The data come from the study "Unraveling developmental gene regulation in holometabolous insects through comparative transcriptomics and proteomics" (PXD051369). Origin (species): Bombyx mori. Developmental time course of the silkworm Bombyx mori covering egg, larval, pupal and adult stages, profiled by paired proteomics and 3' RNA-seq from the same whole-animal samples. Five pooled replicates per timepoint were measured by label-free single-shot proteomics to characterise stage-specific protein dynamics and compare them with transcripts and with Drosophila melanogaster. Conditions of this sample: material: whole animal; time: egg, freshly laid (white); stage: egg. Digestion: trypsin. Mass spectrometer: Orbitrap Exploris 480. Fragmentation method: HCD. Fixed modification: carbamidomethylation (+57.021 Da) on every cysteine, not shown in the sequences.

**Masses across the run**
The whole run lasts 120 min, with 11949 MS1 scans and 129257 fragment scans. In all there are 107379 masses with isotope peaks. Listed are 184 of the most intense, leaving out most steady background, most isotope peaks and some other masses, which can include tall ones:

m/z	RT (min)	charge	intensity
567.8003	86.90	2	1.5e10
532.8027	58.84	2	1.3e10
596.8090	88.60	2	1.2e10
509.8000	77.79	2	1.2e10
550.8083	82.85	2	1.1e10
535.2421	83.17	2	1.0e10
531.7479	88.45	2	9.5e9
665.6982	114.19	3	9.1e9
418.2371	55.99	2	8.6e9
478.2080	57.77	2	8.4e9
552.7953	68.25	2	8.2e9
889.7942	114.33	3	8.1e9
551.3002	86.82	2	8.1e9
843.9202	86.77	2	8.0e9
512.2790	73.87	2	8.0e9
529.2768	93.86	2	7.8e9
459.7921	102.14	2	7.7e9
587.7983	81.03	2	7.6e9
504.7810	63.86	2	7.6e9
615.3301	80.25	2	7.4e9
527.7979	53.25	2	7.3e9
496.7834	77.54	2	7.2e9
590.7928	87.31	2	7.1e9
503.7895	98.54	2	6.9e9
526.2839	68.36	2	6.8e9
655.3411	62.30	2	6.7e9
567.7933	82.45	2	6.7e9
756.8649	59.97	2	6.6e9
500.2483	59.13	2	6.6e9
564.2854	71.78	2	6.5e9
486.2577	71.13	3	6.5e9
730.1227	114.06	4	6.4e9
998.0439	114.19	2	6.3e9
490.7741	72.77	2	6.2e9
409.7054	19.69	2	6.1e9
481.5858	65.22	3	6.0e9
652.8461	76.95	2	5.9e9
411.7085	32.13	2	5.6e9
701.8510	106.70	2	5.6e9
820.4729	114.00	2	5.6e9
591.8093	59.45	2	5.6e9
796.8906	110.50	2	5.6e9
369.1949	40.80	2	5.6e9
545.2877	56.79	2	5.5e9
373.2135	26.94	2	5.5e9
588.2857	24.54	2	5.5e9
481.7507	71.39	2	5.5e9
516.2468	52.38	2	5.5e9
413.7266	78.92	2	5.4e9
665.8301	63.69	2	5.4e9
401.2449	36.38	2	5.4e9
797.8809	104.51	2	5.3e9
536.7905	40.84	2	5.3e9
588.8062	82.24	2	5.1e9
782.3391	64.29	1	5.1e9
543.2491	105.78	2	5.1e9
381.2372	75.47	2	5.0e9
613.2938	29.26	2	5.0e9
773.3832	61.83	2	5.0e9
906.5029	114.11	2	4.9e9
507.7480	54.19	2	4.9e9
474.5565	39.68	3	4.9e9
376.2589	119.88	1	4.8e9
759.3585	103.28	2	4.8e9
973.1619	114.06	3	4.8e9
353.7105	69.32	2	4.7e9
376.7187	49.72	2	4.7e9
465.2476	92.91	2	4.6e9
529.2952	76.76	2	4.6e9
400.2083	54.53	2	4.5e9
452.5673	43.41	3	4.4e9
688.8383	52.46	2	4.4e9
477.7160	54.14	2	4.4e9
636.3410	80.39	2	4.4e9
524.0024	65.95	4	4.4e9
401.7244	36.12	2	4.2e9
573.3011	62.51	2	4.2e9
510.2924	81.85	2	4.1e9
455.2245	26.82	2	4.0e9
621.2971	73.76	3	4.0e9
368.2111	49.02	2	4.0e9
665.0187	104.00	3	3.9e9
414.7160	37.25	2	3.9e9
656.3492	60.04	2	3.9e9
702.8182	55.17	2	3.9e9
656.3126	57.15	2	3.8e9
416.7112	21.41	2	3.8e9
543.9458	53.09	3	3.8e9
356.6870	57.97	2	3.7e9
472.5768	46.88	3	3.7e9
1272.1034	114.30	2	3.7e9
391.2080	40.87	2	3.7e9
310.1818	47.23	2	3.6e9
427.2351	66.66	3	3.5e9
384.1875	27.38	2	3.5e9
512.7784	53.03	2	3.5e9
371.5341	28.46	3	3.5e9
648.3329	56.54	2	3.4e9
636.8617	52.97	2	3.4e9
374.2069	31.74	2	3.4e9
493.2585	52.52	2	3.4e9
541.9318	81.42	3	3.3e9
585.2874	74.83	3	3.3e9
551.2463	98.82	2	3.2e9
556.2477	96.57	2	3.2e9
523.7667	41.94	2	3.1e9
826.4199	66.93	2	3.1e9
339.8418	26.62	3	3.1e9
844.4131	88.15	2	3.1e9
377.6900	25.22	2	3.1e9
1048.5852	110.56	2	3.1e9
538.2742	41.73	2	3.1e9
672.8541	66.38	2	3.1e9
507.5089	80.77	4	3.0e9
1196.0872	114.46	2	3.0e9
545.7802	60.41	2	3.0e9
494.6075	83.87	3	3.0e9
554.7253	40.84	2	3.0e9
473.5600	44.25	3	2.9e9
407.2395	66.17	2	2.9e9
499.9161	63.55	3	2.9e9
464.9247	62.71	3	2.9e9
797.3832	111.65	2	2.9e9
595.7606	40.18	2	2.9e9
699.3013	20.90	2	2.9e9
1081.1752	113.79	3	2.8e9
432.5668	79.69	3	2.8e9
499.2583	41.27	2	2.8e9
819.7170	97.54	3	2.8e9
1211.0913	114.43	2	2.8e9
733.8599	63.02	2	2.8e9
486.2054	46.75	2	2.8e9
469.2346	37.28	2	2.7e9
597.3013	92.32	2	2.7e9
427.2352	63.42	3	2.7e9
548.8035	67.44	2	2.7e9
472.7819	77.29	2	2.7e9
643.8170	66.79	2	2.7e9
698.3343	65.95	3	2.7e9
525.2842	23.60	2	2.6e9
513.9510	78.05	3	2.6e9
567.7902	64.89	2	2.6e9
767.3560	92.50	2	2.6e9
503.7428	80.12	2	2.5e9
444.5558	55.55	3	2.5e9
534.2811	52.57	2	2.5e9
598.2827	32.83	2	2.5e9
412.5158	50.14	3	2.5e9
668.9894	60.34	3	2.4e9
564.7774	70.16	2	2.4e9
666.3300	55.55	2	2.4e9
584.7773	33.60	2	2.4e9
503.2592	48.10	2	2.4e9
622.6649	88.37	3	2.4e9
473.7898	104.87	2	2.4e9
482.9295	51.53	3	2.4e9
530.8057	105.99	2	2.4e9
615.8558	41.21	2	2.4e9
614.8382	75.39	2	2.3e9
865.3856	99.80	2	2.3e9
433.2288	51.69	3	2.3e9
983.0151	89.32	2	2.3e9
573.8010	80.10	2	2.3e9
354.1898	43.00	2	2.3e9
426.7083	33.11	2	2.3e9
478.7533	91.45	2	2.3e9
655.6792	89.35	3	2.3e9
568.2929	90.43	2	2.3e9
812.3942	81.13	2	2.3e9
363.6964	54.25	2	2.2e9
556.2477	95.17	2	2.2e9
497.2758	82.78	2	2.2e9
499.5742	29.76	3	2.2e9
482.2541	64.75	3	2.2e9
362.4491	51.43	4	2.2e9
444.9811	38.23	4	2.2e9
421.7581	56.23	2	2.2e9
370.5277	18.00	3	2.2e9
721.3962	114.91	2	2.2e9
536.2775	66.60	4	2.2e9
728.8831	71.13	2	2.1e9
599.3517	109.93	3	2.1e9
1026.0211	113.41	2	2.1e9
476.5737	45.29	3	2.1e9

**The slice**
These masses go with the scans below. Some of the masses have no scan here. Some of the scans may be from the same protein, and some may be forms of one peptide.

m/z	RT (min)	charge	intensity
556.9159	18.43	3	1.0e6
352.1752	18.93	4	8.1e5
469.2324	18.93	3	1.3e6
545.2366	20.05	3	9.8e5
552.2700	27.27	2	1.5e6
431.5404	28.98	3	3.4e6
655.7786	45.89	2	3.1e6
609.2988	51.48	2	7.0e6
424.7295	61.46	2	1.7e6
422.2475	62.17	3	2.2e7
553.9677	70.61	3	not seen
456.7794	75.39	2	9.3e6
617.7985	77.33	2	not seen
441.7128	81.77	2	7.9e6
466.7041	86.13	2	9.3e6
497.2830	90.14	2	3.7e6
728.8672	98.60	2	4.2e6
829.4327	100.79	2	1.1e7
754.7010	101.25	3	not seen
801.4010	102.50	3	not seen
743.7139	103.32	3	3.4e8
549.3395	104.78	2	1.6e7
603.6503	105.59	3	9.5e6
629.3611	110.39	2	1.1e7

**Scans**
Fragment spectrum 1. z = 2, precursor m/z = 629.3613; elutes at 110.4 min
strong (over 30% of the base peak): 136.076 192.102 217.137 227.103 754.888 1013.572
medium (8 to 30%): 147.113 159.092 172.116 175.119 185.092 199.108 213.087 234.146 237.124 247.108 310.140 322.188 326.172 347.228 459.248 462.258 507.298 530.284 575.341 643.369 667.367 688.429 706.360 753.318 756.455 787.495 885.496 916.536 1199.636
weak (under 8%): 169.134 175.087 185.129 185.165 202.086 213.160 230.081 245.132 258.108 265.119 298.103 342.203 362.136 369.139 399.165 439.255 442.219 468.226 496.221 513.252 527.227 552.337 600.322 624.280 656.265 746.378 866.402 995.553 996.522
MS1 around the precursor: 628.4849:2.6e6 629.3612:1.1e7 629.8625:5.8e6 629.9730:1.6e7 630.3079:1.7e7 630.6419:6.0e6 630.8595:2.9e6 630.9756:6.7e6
Proposed peptide: MLPEVLLDLSK (prob. 99%)
Protein: Rap-GAP domain-containing protein (A0A8R2R1G5)
Explained peaks: 147.113 is y1; 217.137 is a2; 234.146 is y2; 245.132 is b2; 326.172 is PEV internal; 342.203 is EVL internal; 347.228 is y3; 439.255 is LPEV internal; 462.258 is y4; 507.298 is y9^2+; 552.337 is PEVLL internal; 575.341 is y5; 667.367 is PEVLLD internal; 688.429 is y6; 787.495 is y7; 916.536 is y8
Probably mixed in: YTDPPDWQEILAHFR (3+), giving 175.119 is y1; 265.119 is b2; 322.188 is y2; 459.248 is y3; 530.284 is y4; 643.369 is y5; 756.455 is y6; 885.496 is y7; 1199.636 is y9

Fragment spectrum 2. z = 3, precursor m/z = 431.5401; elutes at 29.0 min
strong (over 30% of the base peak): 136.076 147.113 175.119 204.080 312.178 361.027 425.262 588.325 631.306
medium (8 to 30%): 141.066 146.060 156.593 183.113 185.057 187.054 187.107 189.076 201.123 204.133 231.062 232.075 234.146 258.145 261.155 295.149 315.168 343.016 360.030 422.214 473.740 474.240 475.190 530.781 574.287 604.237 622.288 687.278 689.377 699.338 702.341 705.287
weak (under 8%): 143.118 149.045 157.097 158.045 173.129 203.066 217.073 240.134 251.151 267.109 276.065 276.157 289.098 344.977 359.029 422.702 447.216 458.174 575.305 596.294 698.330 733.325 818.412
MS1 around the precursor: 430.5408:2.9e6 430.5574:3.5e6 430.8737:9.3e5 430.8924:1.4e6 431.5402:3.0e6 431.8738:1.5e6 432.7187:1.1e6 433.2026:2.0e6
Proposed peptide: KADCETYLHR (prob. 99%)
Protein: RNA helicase (101746250, A0A8R2AN10)
Explained peaks: 136.076 is imm Y; 156.593 is y2^2+; 175.119 is y1; 183.113 is b2-NH3; 251.151 is LH internal; 276.065 is DC internal; 295.149 is y2-NH3; 312.178 is y2; 315.168 is b3; 425.262 is y3; 458.174 is b4-NH3; 475.190 is b4; 588.325 is y4; 604.237 is b5; 687.278 is b6-H2O; 689.377 is y5; 705.287 is b6; 818.412 is y6

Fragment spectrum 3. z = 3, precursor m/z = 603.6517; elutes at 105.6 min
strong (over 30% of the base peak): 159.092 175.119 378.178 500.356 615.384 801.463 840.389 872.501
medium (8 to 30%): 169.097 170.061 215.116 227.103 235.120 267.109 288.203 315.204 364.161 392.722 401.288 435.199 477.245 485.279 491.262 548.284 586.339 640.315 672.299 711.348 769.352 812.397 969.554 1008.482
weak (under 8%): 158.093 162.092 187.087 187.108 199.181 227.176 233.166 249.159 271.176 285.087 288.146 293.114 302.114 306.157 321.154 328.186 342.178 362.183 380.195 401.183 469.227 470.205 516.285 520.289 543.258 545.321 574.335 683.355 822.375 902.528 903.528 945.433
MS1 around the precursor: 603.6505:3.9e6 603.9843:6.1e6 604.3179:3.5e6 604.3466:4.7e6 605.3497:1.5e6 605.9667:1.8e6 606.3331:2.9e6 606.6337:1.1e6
Proposed peptide: APHELYEPAWDVLLR (prob. 99%)
Protein: Rap-GAP domain-containing protein (A0A8R2R1G5)
Explained peaks: 158.093 is y1-NH3; 159.092 is imm W; 169.097 is b2; 175.119 is y1; 199.181 is LL-CO internal; 227.103 is EP internal; 227.176 is LL internal; 235.120 is PH internal; 267.109 is HE internal; 271.176 is y2-NH3; 288.146 is b3-H2O; 288.203 is y2; 293.114 is YE internal; 302.114 is WD internal; 306.157 is b3; 328.186 is DVL internal; 362.183 is HEL-H2O internal; 364.161 is PHE internal; 380.195 is HEL internal; 392.722 is y6-NH3^2+; 401.183 is WDV internal; 401.288 is y3; 435.199 is b4; 469.227 is b8^2+; 470.205 is PAWD internal; 477.245 is PHEL internal; 485.279 is y8^2+; 500.356 is y4; 520.289 is a5; 543.258 is HELY internal; 548.284 is b5; 615.384 is y5; 683.355 is a6; 711.348 is b6; 769.352 is PHELYE internal; 801.463 is y6; 812.397 is a7; 822.375 is b7-H2O; 840.389 is b7; 872.501 is y7; 969.554 is y8; 1008.482 is b9

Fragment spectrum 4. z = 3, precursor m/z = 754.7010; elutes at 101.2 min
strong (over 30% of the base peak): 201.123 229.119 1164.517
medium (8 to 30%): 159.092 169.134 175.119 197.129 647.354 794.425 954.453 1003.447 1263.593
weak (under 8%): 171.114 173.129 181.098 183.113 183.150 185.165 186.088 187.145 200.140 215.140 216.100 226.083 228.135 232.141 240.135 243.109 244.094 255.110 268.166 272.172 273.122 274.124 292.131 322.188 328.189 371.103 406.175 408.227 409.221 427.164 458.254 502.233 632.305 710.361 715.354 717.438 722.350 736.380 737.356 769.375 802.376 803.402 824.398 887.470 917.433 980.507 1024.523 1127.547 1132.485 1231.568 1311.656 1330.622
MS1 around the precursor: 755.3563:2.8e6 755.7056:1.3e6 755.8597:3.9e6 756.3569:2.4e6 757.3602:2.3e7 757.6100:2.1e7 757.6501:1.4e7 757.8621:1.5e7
Proposed peptide: GQFNLCIVVVEPYEHGMNR (prob. 65%); or none of these (prob. 35%)
Protein: Rap-GAP domain-containing protein (A0A8R2R1G5), if the peptide is right
Explained peaks: 175.119 is y1; 186.088 is b2; 502.233 is y8^2+; 715.354 is y12^2+; 1003.447 is y8; 1132.485 is y9; 1231.568 is y10; 1330.622 is y11

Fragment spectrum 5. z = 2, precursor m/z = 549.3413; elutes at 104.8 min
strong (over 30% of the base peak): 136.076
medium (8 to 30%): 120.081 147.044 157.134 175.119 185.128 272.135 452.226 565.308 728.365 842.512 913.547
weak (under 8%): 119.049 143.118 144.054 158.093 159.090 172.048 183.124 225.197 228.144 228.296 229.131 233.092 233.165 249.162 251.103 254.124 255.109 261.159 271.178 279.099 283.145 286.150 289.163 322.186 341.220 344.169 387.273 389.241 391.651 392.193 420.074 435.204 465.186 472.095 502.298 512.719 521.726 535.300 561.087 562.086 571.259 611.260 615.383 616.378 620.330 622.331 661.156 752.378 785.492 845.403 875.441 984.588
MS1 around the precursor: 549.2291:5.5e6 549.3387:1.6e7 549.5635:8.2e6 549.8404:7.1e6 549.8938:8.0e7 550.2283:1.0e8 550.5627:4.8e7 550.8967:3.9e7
Proposed peptide: LAAGGLLDVLR (prob. 90%)
Protein: Rap-GAP domain-containing protein (A0A8R2R1G5)
Explained peaks: 157.134 is a2; 158.093 is y1-NH3; 175.119 is y1; 185.128 is b2; 271.178 is y2-NH3; 341.220 is GGLL internal; 387.273 is y3; 502.298 is y4; 615.383 is y5; 785.492 is y7; 842.512 is y8; 913.547 is y9; 984.588 is y10

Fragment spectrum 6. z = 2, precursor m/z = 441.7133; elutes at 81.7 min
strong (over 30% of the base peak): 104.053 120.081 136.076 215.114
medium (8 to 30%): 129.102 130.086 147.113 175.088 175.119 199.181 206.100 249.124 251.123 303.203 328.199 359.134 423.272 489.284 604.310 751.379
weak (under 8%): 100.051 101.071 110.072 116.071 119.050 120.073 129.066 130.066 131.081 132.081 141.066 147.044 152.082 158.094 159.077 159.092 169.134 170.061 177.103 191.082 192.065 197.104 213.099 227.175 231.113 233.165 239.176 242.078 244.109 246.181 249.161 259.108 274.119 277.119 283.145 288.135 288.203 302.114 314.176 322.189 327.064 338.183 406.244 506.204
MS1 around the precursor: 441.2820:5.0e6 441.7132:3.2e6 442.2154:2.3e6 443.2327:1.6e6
Proposed peptide: MFDWGVK (prob. 99%)
Protein: RNA helicase (101746250, A0A8R2AN10)
Explained peaks: 104.053 is imm M; 120.081 is imm F; 129.102 is y1-H2O; 130.086 is y1-NH3; 147.113 is y1; 159.092 is imm W; 244.109 is WG internal; 246.181 is y2; 251.123 is a2; 274.119 is DW-CO internal; 302.114 is DW internal; 303.203 is y3; 359.134 is DWG internal; 489.284 is y4; 506.204 is FDWG internal; 604.310 is y5; 751.379 is y6

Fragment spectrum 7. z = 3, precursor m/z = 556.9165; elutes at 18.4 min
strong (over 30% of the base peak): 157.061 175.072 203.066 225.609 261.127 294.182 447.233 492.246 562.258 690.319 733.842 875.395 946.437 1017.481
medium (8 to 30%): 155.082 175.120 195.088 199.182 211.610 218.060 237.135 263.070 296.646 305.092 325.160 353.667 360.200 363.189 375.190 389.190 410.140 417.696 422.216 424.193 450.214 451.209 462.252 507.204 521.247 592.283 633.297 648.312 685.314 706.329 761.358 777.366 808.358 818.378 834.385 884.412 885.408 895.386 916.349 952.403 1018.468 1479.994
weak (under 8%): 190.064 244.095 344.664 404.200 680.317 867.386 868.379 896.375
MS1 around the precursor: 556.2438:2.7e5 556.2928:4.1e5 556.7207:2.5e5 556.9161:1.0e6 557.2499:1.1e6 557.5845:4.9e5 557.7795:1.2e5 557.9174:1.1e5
Proposed peptide: SDPGTGHAAGGAGADSGQR (prob. 99%)
Protein: Rap-GAP domain-containing protein (A0A8R2R1G5)
Explained peaks: 155.082 is PG internal; 175.072 is a2; 175.120 is y1; 195.088 is GH internal; 203.066 is b2; 244.095 is GAD internal; 360.200 is y3; 447.233 is y4; 450.214 is PGTGH internal; 521.247 is PGTGHA internal; 562.258 is y5; 633.297 is y6; 685.314 is y16^2+; 690.319 is y7; 733.842 is y17^2+; 761.358 is y8; 818.378 is y9; 875.395 is y10; 946.437 is y11; 1017.481 is y12

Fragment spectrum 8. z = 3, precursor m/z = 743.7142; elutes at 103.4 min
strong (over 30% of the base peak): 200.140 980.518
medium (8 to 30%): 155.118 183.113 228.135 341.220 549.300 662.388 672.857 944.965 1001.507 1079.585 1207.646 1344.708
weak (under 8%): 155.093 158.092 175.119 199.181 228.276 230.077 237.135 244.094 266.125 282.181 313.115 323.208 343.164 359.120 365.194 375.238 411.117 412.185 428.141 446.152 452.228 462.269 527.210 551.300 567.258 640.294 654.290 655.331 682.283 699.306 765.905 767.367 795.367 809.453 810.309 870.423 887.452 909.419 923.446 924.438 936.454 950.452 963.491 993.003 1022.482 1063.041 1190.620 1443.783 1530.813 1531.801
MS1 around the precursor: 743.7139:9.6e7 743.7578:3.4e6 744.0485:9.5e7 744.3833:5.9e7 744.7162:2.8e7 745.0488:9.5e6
Proposed peptide: NLLDNESVHQVGNFISSSLR (prob. 75%); or none of these (prob. 25%)
Explained peaks: 158.092 is y1-NH3; 175.119 is y1; 200.140 is a2; 228.135 is b2; 230.077 is DN internal; 237.135 is VH internal; 244.094 is NE internal; 266.125 is HQ internal; 323.208 is b3-H2O; 341.220 is b3; 343.164 is LDN internal; 359.120 is DNE internal; 365.194 is VHQ internal; 375.238 is y3; 446.152 is DNES internal; 452.228 is SVHQ internal; 462.269 is y4; 549.300 is y5; 662.388 is y6; 672.857 is y12^2+; 765.905 is y14^2+; 809.453 is y7; 887.452 is y16^2+; 936.454 is y17-NH3^2+; 944.965 is y17^2+; 963.491 is y9-NH3; 980.518 is y9; 993.003 is y18-NH3^2+; 1001.507 is y18^2+; 1022.482 is b9; 1079.585 is y10; 1190.620 is y11-NH3; 1207.646 is y11; 1344.708 is y12; 1443.783 is y13; 1530.813 is y14

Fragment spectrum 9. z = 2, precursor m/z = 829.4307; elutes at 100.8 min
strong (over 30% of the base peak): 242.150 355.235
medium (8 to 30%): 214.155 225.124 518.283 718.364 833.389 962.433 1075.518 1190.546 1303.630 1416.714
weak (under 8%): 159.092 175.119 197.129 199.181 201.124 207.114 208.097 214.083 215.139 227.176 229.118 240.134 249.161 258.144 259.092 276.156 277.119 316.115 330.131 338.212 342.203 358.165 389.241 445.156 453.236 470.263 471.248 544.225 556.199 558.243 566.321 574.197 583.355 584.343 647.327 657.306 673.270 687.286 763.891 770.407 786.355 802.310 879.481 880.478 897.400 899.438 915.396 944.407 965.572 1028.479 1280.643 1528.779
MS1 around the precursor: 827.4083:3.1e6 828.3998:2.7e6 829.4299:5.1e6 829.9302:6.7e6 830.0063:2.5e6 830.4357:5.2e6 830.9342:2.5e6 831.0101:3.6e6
Proposed peptide: IQLLDIEDAEEIEK (prob. 99%)
Protein: RNA helicase (101746250, A0A8R2AN10)
Explained peaks: 199.181 is LL-CO internal; 201.124 is LD-CO internal; 214.155 is a2; 225.124 is b2-NH3; 227.176 is LL internal; 229.118 is LD internal; 242.150 is b2; 258.144 is y2-H2O; 259.092 is EE internal; 276.156 is y2; 316.115 is EDA internal; 330.131 is AEE internal; 338.212 is b3-NH3; 342.203 is LLD internal; 355.235 is b3; 358.165 is DIE internal; 389.241 is y3; 445.156 is EDAE internal; 470.263 is QLLD internal; 471.248 is LDIE internal; 518.283 is y4; 566.321 is b5-NH3; 647.327 is y5; 718.364 is y6; 763.891 is y13-H2O^2+; 833.389 is y7; 962.433 is y8; 1075.518 is y9; 1190.546 is y10; 1303.630 is y11; 1416.714 is y12

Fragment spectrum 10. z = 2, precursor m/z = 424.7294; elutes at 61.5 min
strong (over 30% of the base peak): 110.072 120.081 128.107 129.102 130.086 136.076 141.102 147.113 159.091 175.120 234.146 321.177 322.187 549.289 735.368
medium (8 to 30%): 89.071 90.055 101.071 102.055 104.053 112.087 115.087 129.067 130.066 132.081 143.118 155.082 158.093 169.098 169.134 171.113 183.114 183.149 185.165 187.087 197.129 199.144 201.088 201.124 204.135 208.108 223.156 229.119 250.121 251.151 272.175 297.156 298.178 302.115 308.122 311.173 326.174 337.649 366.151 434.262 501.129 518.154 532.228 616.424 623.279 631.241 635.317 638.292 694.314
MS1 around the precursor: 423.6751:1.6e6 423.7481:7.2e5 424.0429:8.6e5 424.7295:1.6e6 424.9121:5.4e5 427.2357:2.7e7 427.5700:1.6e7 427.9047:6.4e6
Proposed peptide: IWDISSK (prob. 99%)
Protein: tRNA-dihydrouridine(47) synthase [NAD(P)(+)] (101735770, A0A8R1WLU3)
Explained peaks: 129.102 is y1-H2O; 130.086 is y1-NH3; 147.113 is y1; 159.091 is imm W; 234.146 is y2; 272.175 is a2; 321.177 is y3; 434.262 is y4; 549.289 is y5; 735.368 is y6

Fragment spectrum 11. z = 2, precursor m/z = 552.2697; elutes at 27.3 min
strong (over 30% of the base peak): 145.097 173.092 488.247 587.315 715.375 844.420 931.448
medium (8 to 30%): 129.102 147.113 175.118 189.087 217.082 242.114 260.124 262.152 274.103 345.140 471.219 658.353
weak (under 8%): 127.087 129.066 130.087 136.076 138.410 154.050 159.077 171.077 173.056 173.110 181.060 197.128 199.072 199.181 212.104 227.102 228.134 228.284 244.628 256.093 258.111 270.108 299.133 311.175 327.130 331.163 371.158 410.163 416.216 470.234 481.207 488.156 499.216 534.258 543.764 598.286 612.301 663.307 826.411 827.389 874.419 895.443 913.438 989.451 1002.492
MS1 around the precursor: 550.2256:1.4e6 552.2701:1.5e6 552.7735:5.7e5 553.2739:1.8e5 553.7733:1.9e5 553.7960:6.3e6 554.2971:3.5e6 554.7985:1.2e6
Proposed peptide: TASEGAVPESR (prob. 99%)
Protein: Rap-GAP domain-containing protein (A0A8R2R1G5)
Explained peaks: 129.066 is GA internal; 145.097 is a2; 159.077 is AS internal; 173.092 is b2; 175.118 is y1; 189.087 is SE-CO internal; 197.128 is VP internal; 199.072 is SE-H2O internal; 217.082 is SE internal; 227.102 is PE internal; 228.134 is GAV internal; 242.114 is b3-H2O; 256.093 is SEG-H2O internal; 258.111 is EGA internal; 260.124 is b3; 262.152 is y2; 274.103 is SEG internal; 345.140 is ASEG internal; 371.158 is b4-H2O; 470.234 is y4-H2O; 471.219 is y4-NH3; 488.247 is y4; 499.216 is b6-H2O; 587.315 is y5; 598.286 is b7-H2O; 658.353 is y6; 715.375 is y7; 826.411 is y8-H2O; 827.389 is y8-NH3; 844.420 is y8; 913.438 is y9-H2O; 931.448 is y9; 1002.492 is y10

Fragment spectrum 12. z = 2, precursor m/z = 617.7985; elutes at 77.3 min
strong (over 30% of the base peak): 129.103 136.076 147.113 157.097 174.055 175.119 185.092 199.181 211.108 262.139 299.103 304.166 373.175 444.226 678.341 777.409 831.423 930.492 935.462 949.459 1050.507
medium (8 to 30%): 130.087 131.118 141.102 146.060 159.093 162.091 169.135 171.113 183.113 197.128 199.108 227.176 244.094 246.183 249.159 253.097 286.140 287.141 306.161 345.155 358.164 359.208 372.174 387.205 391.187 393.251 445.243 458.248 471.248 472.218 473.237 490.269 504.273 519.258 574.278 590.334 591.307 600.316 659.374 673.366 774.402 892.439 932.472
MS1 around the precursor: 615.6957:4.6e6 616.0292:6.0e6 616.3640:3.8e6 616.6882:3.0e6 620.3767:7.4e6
Proposed peptide: SPTGDVSWVMR (prob. 99%)
Protein: Rap-GAP domain-containing protein (A0A8R2R1G5)
Explained peaks: 157.097 is a2; 159.093 is imm W; 175.119 is y1; 185.092 is b2; 286.140 is b3; 306.161 is y2; 373.175 is TGDV internal; 574.278 is y10^2+; 591.307 is y4; 678.341 is y5; 777.409 is y6; 892.439 is y7; 949.459 is y8; 1050.507 is y9

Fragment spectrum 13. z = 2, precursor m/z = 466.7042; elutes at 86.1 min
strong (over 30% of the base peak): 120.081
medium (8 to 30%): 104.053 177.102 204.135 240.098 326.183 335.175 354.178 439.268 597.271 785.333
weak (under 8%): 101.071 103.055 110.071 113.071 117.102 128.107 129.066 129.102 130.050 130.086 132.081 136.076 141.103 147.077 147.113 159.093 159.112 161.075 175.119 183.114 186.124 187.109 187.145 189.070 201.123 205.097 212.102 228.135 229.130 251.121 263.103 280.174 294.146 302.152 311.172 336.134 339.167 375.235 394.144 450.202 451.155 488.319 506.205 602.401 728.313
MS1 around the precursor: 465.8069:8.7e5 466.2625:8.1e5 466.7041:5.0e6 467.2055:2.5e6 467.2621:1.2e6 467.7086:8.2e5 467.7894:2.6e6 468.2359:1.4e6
Proposed peptide: FGMFDMGK (prob. 99%)
Protein: RNA helicase (101746250, A0A8R2AN10)
Explained peaks: 104.053 is imm M; 120.081 is imm F; 129.102 is y1-H2O; 130.086 is y1-NH3; 147.113 is y1; 161.075 is GM-CO internal; 177.102 is a2; 186.124 is y2-H2O; 187.109 is y2-NH3; 189.070 is GM internal; 204.135 is y2; 205.097 is b2; 263.103 is FD internal; 335.175 is y3; 394.144 is MFD internal; 450.202 is y4; 597.271 is y5; 728.313 is y6; 785.333 is y7

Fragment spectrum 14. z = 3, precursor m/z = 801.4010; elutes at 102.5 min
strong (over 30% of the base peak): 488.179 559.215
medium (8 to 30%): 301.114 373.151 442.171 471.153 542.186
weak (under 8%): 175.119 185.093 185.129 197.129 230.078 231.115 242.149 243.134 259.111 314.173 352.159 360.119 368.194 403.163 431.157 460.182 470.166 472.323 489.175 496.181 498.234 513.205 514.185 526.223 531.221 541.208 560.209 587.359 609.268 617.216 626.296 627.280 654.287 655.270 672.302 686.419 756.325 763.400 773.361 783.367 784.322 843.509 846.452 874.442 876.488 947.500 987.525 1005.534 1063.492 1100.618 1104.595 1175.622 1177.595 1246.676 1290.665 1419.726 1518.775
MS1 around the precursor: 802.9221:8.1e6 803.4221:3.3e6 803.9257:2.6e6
Proposed peptide: GGPSASAAFHVELTETCVDLLAR via the M+1 peak (prob. 90%)
Protein: Rap-GAP domain-containing protein (A0A8R2R1G5)
Explained peaks: 175.119 is y1; 352.159 is b5-H2O; 472.323 is y4; 587.359 is y5; 686.419 is y6; 846.452 is y7; 947.500 is y8; 1177.595 is y10; 1290.665 is y11; 1419.726 is y12; 1518.775 is y13

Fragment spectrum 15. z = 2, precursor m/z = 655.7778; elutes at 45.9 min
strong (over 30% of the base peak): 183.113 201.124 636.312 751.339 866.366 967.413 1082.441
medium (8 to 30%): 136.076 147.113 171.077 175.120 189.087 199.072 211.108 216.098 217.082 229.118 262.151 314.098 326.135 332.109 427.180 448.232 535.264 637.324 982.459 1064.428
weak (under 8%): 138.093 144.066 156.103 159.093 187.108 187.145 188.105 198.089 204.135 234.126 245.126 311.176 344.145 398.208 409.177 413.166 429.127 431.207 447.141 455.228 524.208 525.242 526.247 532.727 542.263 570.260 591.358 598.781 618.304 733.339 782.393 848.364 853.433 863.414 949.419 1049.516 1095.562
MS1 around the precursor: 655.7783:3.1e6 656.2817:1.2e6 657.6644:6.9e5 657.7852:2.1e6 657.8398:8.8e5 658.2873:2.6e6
Proposed peptide: EVDTDDTSWSR (prob. 99%)
Protein: Rap-GAP domain-containing protein (A0A8R2R1G5)
Explained peaks: 159.093 is imm W; 171.077 is TS-H2O internal; 175.120 is y1; 189.087 is TS internal; 199.072 is DT-H2O internal; 201.124 is a2; 211.108 is b2-H2O; 217.082 is DT internal; 229.118 is b2; 245.126 is y2-NH3; 262.151 is y2; 314.098 is DTD-H2O internal; 326.135 is b3-H2O; 332.109 is DTD internal; 344.145 is b3; 427.180 is b4-H2O; 431.207 is y3-NH3; 448.232 is y3; 535.264 is y4; 618.304 is y5-H2O; 636.312 is y5; 751.339 is y6; 866.366 is y7; 967.413 is y8; 1064.428 is y9-H2O; 1082.441 is y9

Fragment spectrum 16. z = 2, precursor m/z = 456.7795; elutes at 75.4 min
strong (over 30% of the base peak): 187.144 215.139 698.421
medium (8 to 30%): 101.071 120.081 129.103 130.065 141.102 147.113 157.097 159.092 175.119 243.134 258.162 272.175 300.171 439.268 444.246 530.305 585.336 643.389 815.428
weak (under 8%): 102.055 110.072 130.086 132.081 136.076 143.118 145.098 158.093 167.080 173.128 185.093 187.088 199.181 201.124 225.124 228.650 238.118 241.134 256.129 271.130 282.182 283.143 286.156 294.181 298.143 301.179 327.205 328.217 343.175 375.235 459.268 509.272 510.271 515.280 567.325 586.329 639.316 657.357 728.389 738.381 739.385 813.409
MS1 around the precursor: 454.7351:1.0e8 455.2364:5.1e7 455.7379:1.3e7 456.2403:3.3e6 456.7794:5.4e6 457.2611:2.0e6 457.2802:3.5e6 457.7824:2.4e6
Proposed peptide: TLLEPLAR (prob. 98%)
Protein: J domain-containing protein (A0A8R2M1M0)
Explained peaks: 102.055 is imm E; 158.093 is y1-NH3; 175.119 is y1; 187.144 is a2; 215.139 is b2; 228.650 is y4^2+; 282.182 is PLA internal; 439.268 is y4-NH3; 567.325 is y5-H2O; 585.336 is y5; 698.421 is y6

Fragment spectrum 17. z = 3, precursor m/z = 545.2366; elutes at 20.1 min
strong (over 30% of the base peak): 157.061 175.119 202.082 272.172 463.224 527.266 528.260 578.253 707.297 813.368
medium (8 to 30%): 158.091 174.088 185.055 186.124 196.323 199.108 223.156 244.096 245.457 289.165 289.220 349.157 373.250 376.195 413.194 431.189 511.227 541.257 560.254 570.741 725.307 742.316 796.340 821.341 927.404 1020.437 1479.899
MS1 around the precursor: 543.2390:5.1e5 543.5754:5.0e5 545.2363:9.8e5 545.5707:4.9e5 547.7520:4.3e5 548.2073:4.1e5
Proposed peptide: SNFQHGAANEDSSNR (prob. 99%)
Protein: Rap-GAP domain-containing protein (A0A8R2R1G5)
Explained peaks: 158.091 is y1-NH3; 174.088 is a2; 175.119 is y1; 185.055 is b2-NH3; 202.082 is b2; 289.165 is y2; 349.157 is b3; 376.195 is y3; 413.194 is FQH internal; 463.224 is y4; 570.741 is y11-NH3^2+; 578.253 is y5; 707.297 is y6; 725.307 is b7-NH3; 796.340 is b8-NH3; 813.368 is b8; 821.341 is y7; 927.404 is b9; 1020.437 is y10

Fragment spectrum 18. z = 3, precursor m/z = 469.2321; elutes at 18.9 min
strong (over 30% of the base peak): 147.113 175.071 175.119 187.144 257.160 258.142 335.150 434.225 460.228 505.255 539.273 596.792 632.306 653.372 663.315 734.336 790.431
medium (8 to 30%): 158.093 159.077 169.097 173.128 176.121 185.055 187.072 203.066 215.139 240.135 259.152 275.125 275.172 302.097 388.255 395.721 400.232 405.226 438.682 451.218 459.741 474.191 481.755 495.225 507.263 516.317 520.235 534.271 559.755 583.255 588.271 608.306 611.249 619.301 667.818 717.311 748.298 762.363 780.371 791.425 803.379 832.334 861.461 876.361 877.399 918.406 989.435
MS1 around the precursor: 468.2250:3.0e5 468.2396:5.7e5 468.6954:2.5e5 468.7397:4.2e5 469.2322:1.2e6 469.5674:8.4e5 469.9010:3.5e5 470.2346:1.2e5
Proposed peptide: AAADDTAHHQLQK (prob. 99%)
Protein: Rap-GAP domain-containing protein (A0A8R2R1G5)
Explained peaks: 147.113 is y1; 257.160 is y2-H2O; 258.142 is y2-NH3; 275.172 is y2; 302.097 is ADD internal; 388.255 is y3; 395.721 is y6^2+; 481.755 is y8^2+; 507.263 is HQLQ internal; 516.317 is y4; 539.273 is y9^2+; 588.271 is y10-NH3^2+; 596.792 is y10^2+; 632.306 is y11^2+; 653.372 is y5; 667.818 is y12^2+; 790.431 is y6; 861.461 is y7

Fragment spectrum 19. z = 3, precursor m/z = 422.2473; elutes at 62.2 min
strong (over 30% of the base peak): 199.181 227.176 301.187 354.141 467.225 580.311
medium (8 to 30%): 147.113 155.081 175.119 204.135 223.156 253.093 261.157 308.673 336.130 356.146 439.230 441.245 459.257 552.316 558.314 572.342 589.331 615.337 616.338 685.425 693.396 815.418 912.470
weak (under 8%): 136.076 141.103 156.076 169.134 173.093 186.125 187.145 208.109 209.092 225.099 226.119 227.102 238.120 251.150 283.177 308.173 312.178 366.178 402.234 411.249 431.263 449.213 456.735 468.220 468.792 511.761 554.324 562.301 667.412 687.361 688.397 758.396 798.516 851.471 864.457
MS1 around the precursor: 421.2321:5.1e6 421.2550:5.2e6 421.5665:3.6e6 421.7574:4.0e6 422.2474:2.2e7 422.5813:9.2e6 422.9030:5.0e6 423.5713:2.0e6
Proposed peptide: ITDHILIGTPGK (prob. 99%)
Protein: RNA helicase (101746250, A0A8R2AN10)
Explained peaks: 147.113 is y1; 155.081 is PG internal; 186.125 is y2-H2O; 187.145 is a2; 199.181 is IL-CO internal; 204.135 is y2; 223.156 is HI-CO internal; 225.099 is DH-CO internal; 227.176 is IL internal; 251.150 is HI internal; 253.093 is DH internal; 283.177 is y3-H2O; 301.187 is y3; 336.130 is TDH-H2O internal; 354.141 is TDH internal; 366.178 is DHI internal; 402.234 is y4; 439.230 is a4; 441.245 is y5-H2O; 449.213 is b4-H2O; 459.257 is y5; 467.225 is b4; 552.316 is a5; 562.301 is b5-H2O; 572.342 is y6; 580.311 is b5; 667.412 is y7-H2O; 685.425 is y7; 693.396 is b6; 798.516 is y8

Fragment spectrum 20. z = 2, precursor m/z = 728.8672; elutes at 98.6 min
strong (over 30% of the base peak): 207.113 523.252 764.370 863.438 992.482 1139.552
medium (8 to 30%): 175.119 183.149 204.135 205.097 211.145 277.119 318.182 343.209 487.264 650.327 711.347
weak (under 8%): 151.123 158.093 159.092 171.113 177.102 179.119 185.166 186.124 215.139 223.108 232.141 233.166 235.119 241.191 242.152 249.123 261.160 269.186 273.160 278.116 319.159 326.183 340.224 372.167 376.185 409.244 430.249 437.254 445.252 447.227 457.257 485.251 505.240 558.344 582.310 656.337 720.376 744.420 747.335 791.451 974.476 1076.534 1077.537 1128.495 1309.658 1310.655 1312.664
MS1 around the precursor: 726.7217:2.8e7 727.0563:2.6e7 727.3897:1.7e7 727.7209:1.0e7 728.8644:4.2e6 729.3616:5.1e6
Proposed peptide: FGLFEVNYGSPAR (prob. 99%)
Protein: beta-glucosidase (A0A8R1WFE2)
Explained peaks: 158.093 is y1-NH3; 171.113 is GL internal; 175.119 is y1; 177.102 is a2; 205.097 is b2; 233.166 is LF-CO internal; 249.123 is FE-CO internal; 261.160 is LF internal; 277.119 is FE internal; 278.116 is NY internal; 318.182 is b3; 326.183 is y3-NH3; 343.209 is y3; 376.185 is FEV internal; 447.227 is GLFE internal; 487.264 is y5; 650.327 is y6; 764.370 is y7; 863.438 is y8; 974.476 is y9-H2O; 992.482 is y9; 1139.552 is y10; 1309.658 is y12; 1310.655 is y12 13C

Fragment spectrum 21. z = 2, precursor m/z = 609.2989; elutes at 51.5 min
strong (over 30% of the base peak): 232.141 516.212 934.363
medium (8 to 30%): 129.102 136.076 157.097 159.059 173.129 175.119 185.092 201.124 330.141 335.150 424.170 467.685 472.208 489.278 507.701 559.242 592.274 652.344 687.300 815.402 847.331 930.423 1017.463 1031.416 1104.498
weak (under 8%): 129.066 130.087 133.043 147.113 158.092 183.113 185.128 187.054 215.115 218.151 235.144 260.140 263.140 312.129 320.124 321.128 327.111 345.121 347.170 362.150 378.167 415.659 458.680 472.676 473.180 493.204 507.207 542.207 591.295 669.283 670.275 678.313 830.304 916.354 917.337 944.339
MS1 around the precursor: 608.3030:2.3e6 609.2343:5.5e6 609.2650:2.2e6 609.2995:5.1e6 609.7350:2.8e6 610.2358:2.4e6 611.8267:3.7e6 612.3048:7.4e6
Proposed peptide: LSSDYYGSVAR (prob. 90%)
Protein: beta-glucosidase (A0A8R1WFE2)
Explained peaks: 136.076 is imm Y; 158.092 is y1-NH3; 173.129 is a2; 175.119 is y1; 183.113 is b2-H2O; 201.124 is b2; 489.278 is y5; 652.344 is y6; 815.402 is y7; 1017.463 is y9; 1104.498 is y10

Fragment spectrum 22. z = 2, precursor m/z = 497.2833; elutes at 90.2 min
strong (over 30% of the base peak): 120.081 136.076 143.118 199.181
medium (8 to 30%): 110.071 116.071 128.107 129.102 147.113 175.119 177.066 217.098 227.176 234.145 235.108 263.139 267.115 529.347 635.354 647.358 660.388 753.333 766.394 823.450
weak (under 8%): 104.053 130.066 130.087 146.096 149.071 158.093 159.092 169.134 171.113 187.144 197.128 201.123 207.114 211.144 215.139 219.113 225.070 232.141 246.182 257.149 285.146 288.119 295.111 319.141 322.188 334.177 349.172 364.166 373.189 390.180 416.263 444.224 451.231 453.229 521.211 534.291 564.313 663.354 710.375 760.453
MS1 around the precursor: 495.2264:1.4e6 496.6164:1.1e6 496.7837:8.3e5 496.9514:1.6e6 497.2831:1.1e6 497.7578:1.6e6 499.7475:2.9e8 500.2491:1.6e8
Proposed peptide: GIYMLQLR (prob. 99%)
Protein: J domain-containing protein (A0A8R2M1M0)
Explained peaks: 104.053 is imm M; 136.076 is imm Y; 143.118 is a2; 158.093 is y1-NH3; 171.113 is b2; 175.119 is y1; 334.177 is b3; 373.189 is MLQ internal; 416.263 is y3; 529.347 is y4; 660.388 is y5; 823.450 is y6

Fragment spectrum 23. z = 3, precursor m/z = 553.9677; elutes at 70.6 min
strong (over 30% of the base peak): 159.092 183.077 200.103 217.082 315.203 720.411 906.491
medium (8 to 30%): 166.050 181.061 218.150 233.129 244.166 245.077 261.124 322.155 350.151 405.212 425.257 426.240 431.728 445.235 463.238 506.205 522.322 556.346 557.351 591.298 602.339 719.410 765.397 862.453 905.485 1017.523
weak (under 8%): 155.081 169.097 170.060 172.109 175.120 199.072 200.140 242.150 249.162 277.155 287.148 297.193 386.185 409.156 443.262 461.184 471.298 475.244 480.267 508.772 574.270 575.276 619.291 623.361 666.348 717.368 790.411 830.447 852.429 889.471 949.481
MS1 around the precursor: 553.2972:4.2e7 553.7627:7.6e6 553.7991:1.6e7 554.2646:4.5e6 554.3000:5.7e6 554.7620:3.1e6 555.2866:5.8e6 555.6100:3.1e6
Proposed peptide: EVLHELSVETPLHR via the M+1 peak (prob. 55%); or none of these (prob. 45%)
Protein: Rap-GAP domain-containing protein (A0A8R2R1G5), if the peptide is right
Explained peaks: 175.120 is y1; 425.257 is y3; 426.240 is y7^2+; 445.235 is b8-H2O^2+; 522.322 is y4; 623.361 is y5; 790.411 is b7-H2O; 889.471 is b8-H2O

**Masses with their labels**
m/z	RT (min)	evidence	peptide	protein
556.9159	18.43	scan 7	SDPGTGHAAGGAGADSGQR	Rap-GAP domain-containing protein (A0A8R2R1G5)
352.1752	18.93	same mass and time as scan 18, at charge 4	AAADDTAHHQLQK	Rap-GAP domain-containing protein (A0A8R2R1G5)
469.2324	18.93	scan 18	AAADDTAHHQLQK	Rap-GAP domain-containing protein (A0A8R2R1G5)
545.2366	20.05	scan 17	SNFQHGAANEDSSNR	Rap-GAP domain-containing protein (A0A8R2R1G5)
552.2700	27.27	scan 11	TASEGAVPESR	Rap-GAP domain-containing protein (A0A8R2R1G5)
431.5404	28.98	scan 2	KADCETYLHR	RNA helicase (A0A8R2AN10)
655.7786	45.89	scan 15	EVDTDDTSWSR	Rap-GAP domain-containing protein (A0A8R2R1G5)
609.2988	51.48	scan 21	LSSDYYGSVAR	beta-glucosidase (A0A8R1WFE2)
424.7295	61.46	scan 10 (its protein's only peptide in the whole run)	IWDISSK	tRNA-dihydrouridine(47) synthase [NAD(P)(+)] (A0A8R1WLU3) (rests on one peptide)
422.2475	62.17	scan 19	ITDHILIGTPGK	RNA helicase (A0A8R2AN10)
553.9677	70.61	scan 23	EVLHELSVETPLHR via the M+1 peak (uncertain)	Rap-GAP domain-containing protein (A0A8R2R1G5), if the peptide is right
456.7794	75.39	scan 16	TLLEPLAR	J domain-containing protein (A0A8R2M1M0)
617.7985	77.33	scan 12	SPTGDVSWVMR	Rap-GAP domain-containing protein (A0A8R2R1G5)
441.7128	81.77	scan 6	MFDWGVK	RNA helicase (A0A8R2AN10)
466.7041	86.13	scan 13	FGMFDMGK	RNA helicase (A0A8R2AN10)
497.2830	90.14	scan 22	GIYMLQLR	J domain-containing protein (A0A8R2M1M0)
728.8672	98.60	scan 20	FGLFEVNYGSPAR	beta-glucosidase (A0A8R1WFE2)
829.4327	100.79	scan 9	IQLLDIEDAEEIEK	RNA helicase (A0A8R2AN10)
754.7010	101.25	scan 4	GQFNLCIVVVEPYEHGMNR (uncertain)	Rap-GAP domain-containing protein (A0A8R2R1G5), if the peptide is right
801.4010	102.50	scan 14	GGPSASAAFHVELTETCVDLLAR via the M+1 peak	Rap-GAP domain-containing protein (A0A8R2R1G5)
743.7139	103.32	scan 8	NLLDNESVHQVGNFISSSLR (uncertain)	-
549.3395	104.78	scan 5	LAAGGLLDVLR	Rap-GAP domain-containing protein (A0A8R2R1G5)
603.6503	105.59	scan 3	APHELYEPAWDVLLR	Rap-GAP domain-containing protein (A0A8R2R1G5)
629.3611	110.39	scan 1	MLPEVLLDLSK	Rap-GAP domain-containing protein (A0A8R2R1G5)

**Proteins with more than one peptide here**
- Scans 1, 3, 5, 7, 11, 12, 14, 15, 17 and 18: 10 peptides of Rap-GAP domain-containing protein (A0A8R2R1G5). These scans cover residues 347-361, 559-569, 819-829, 929-943, 962-984, 1182-1192, 1216-1226 and 1446-1488 of its 1869 residues. Scans 4 and 23 may belong here too.
- Scans 2, 6, 9, 13 and 19: 5 peptides of RNA helicase (101746250, A0A8R2AN10). These scans cover residues 195-221, 403-412 and 449-462 of its 465 residues.
- Scans 16 and 22: 2 peptides of J domain-containing protein (A0A8R2M1M0). These scans cover residues 112-127 of its 219 residues.
- Scans 20 and 21: 2 peptides of beta-glucosidase (A0A8R1WFE2). These scans cover residues 459-471 and 477-487 of its 500 residues.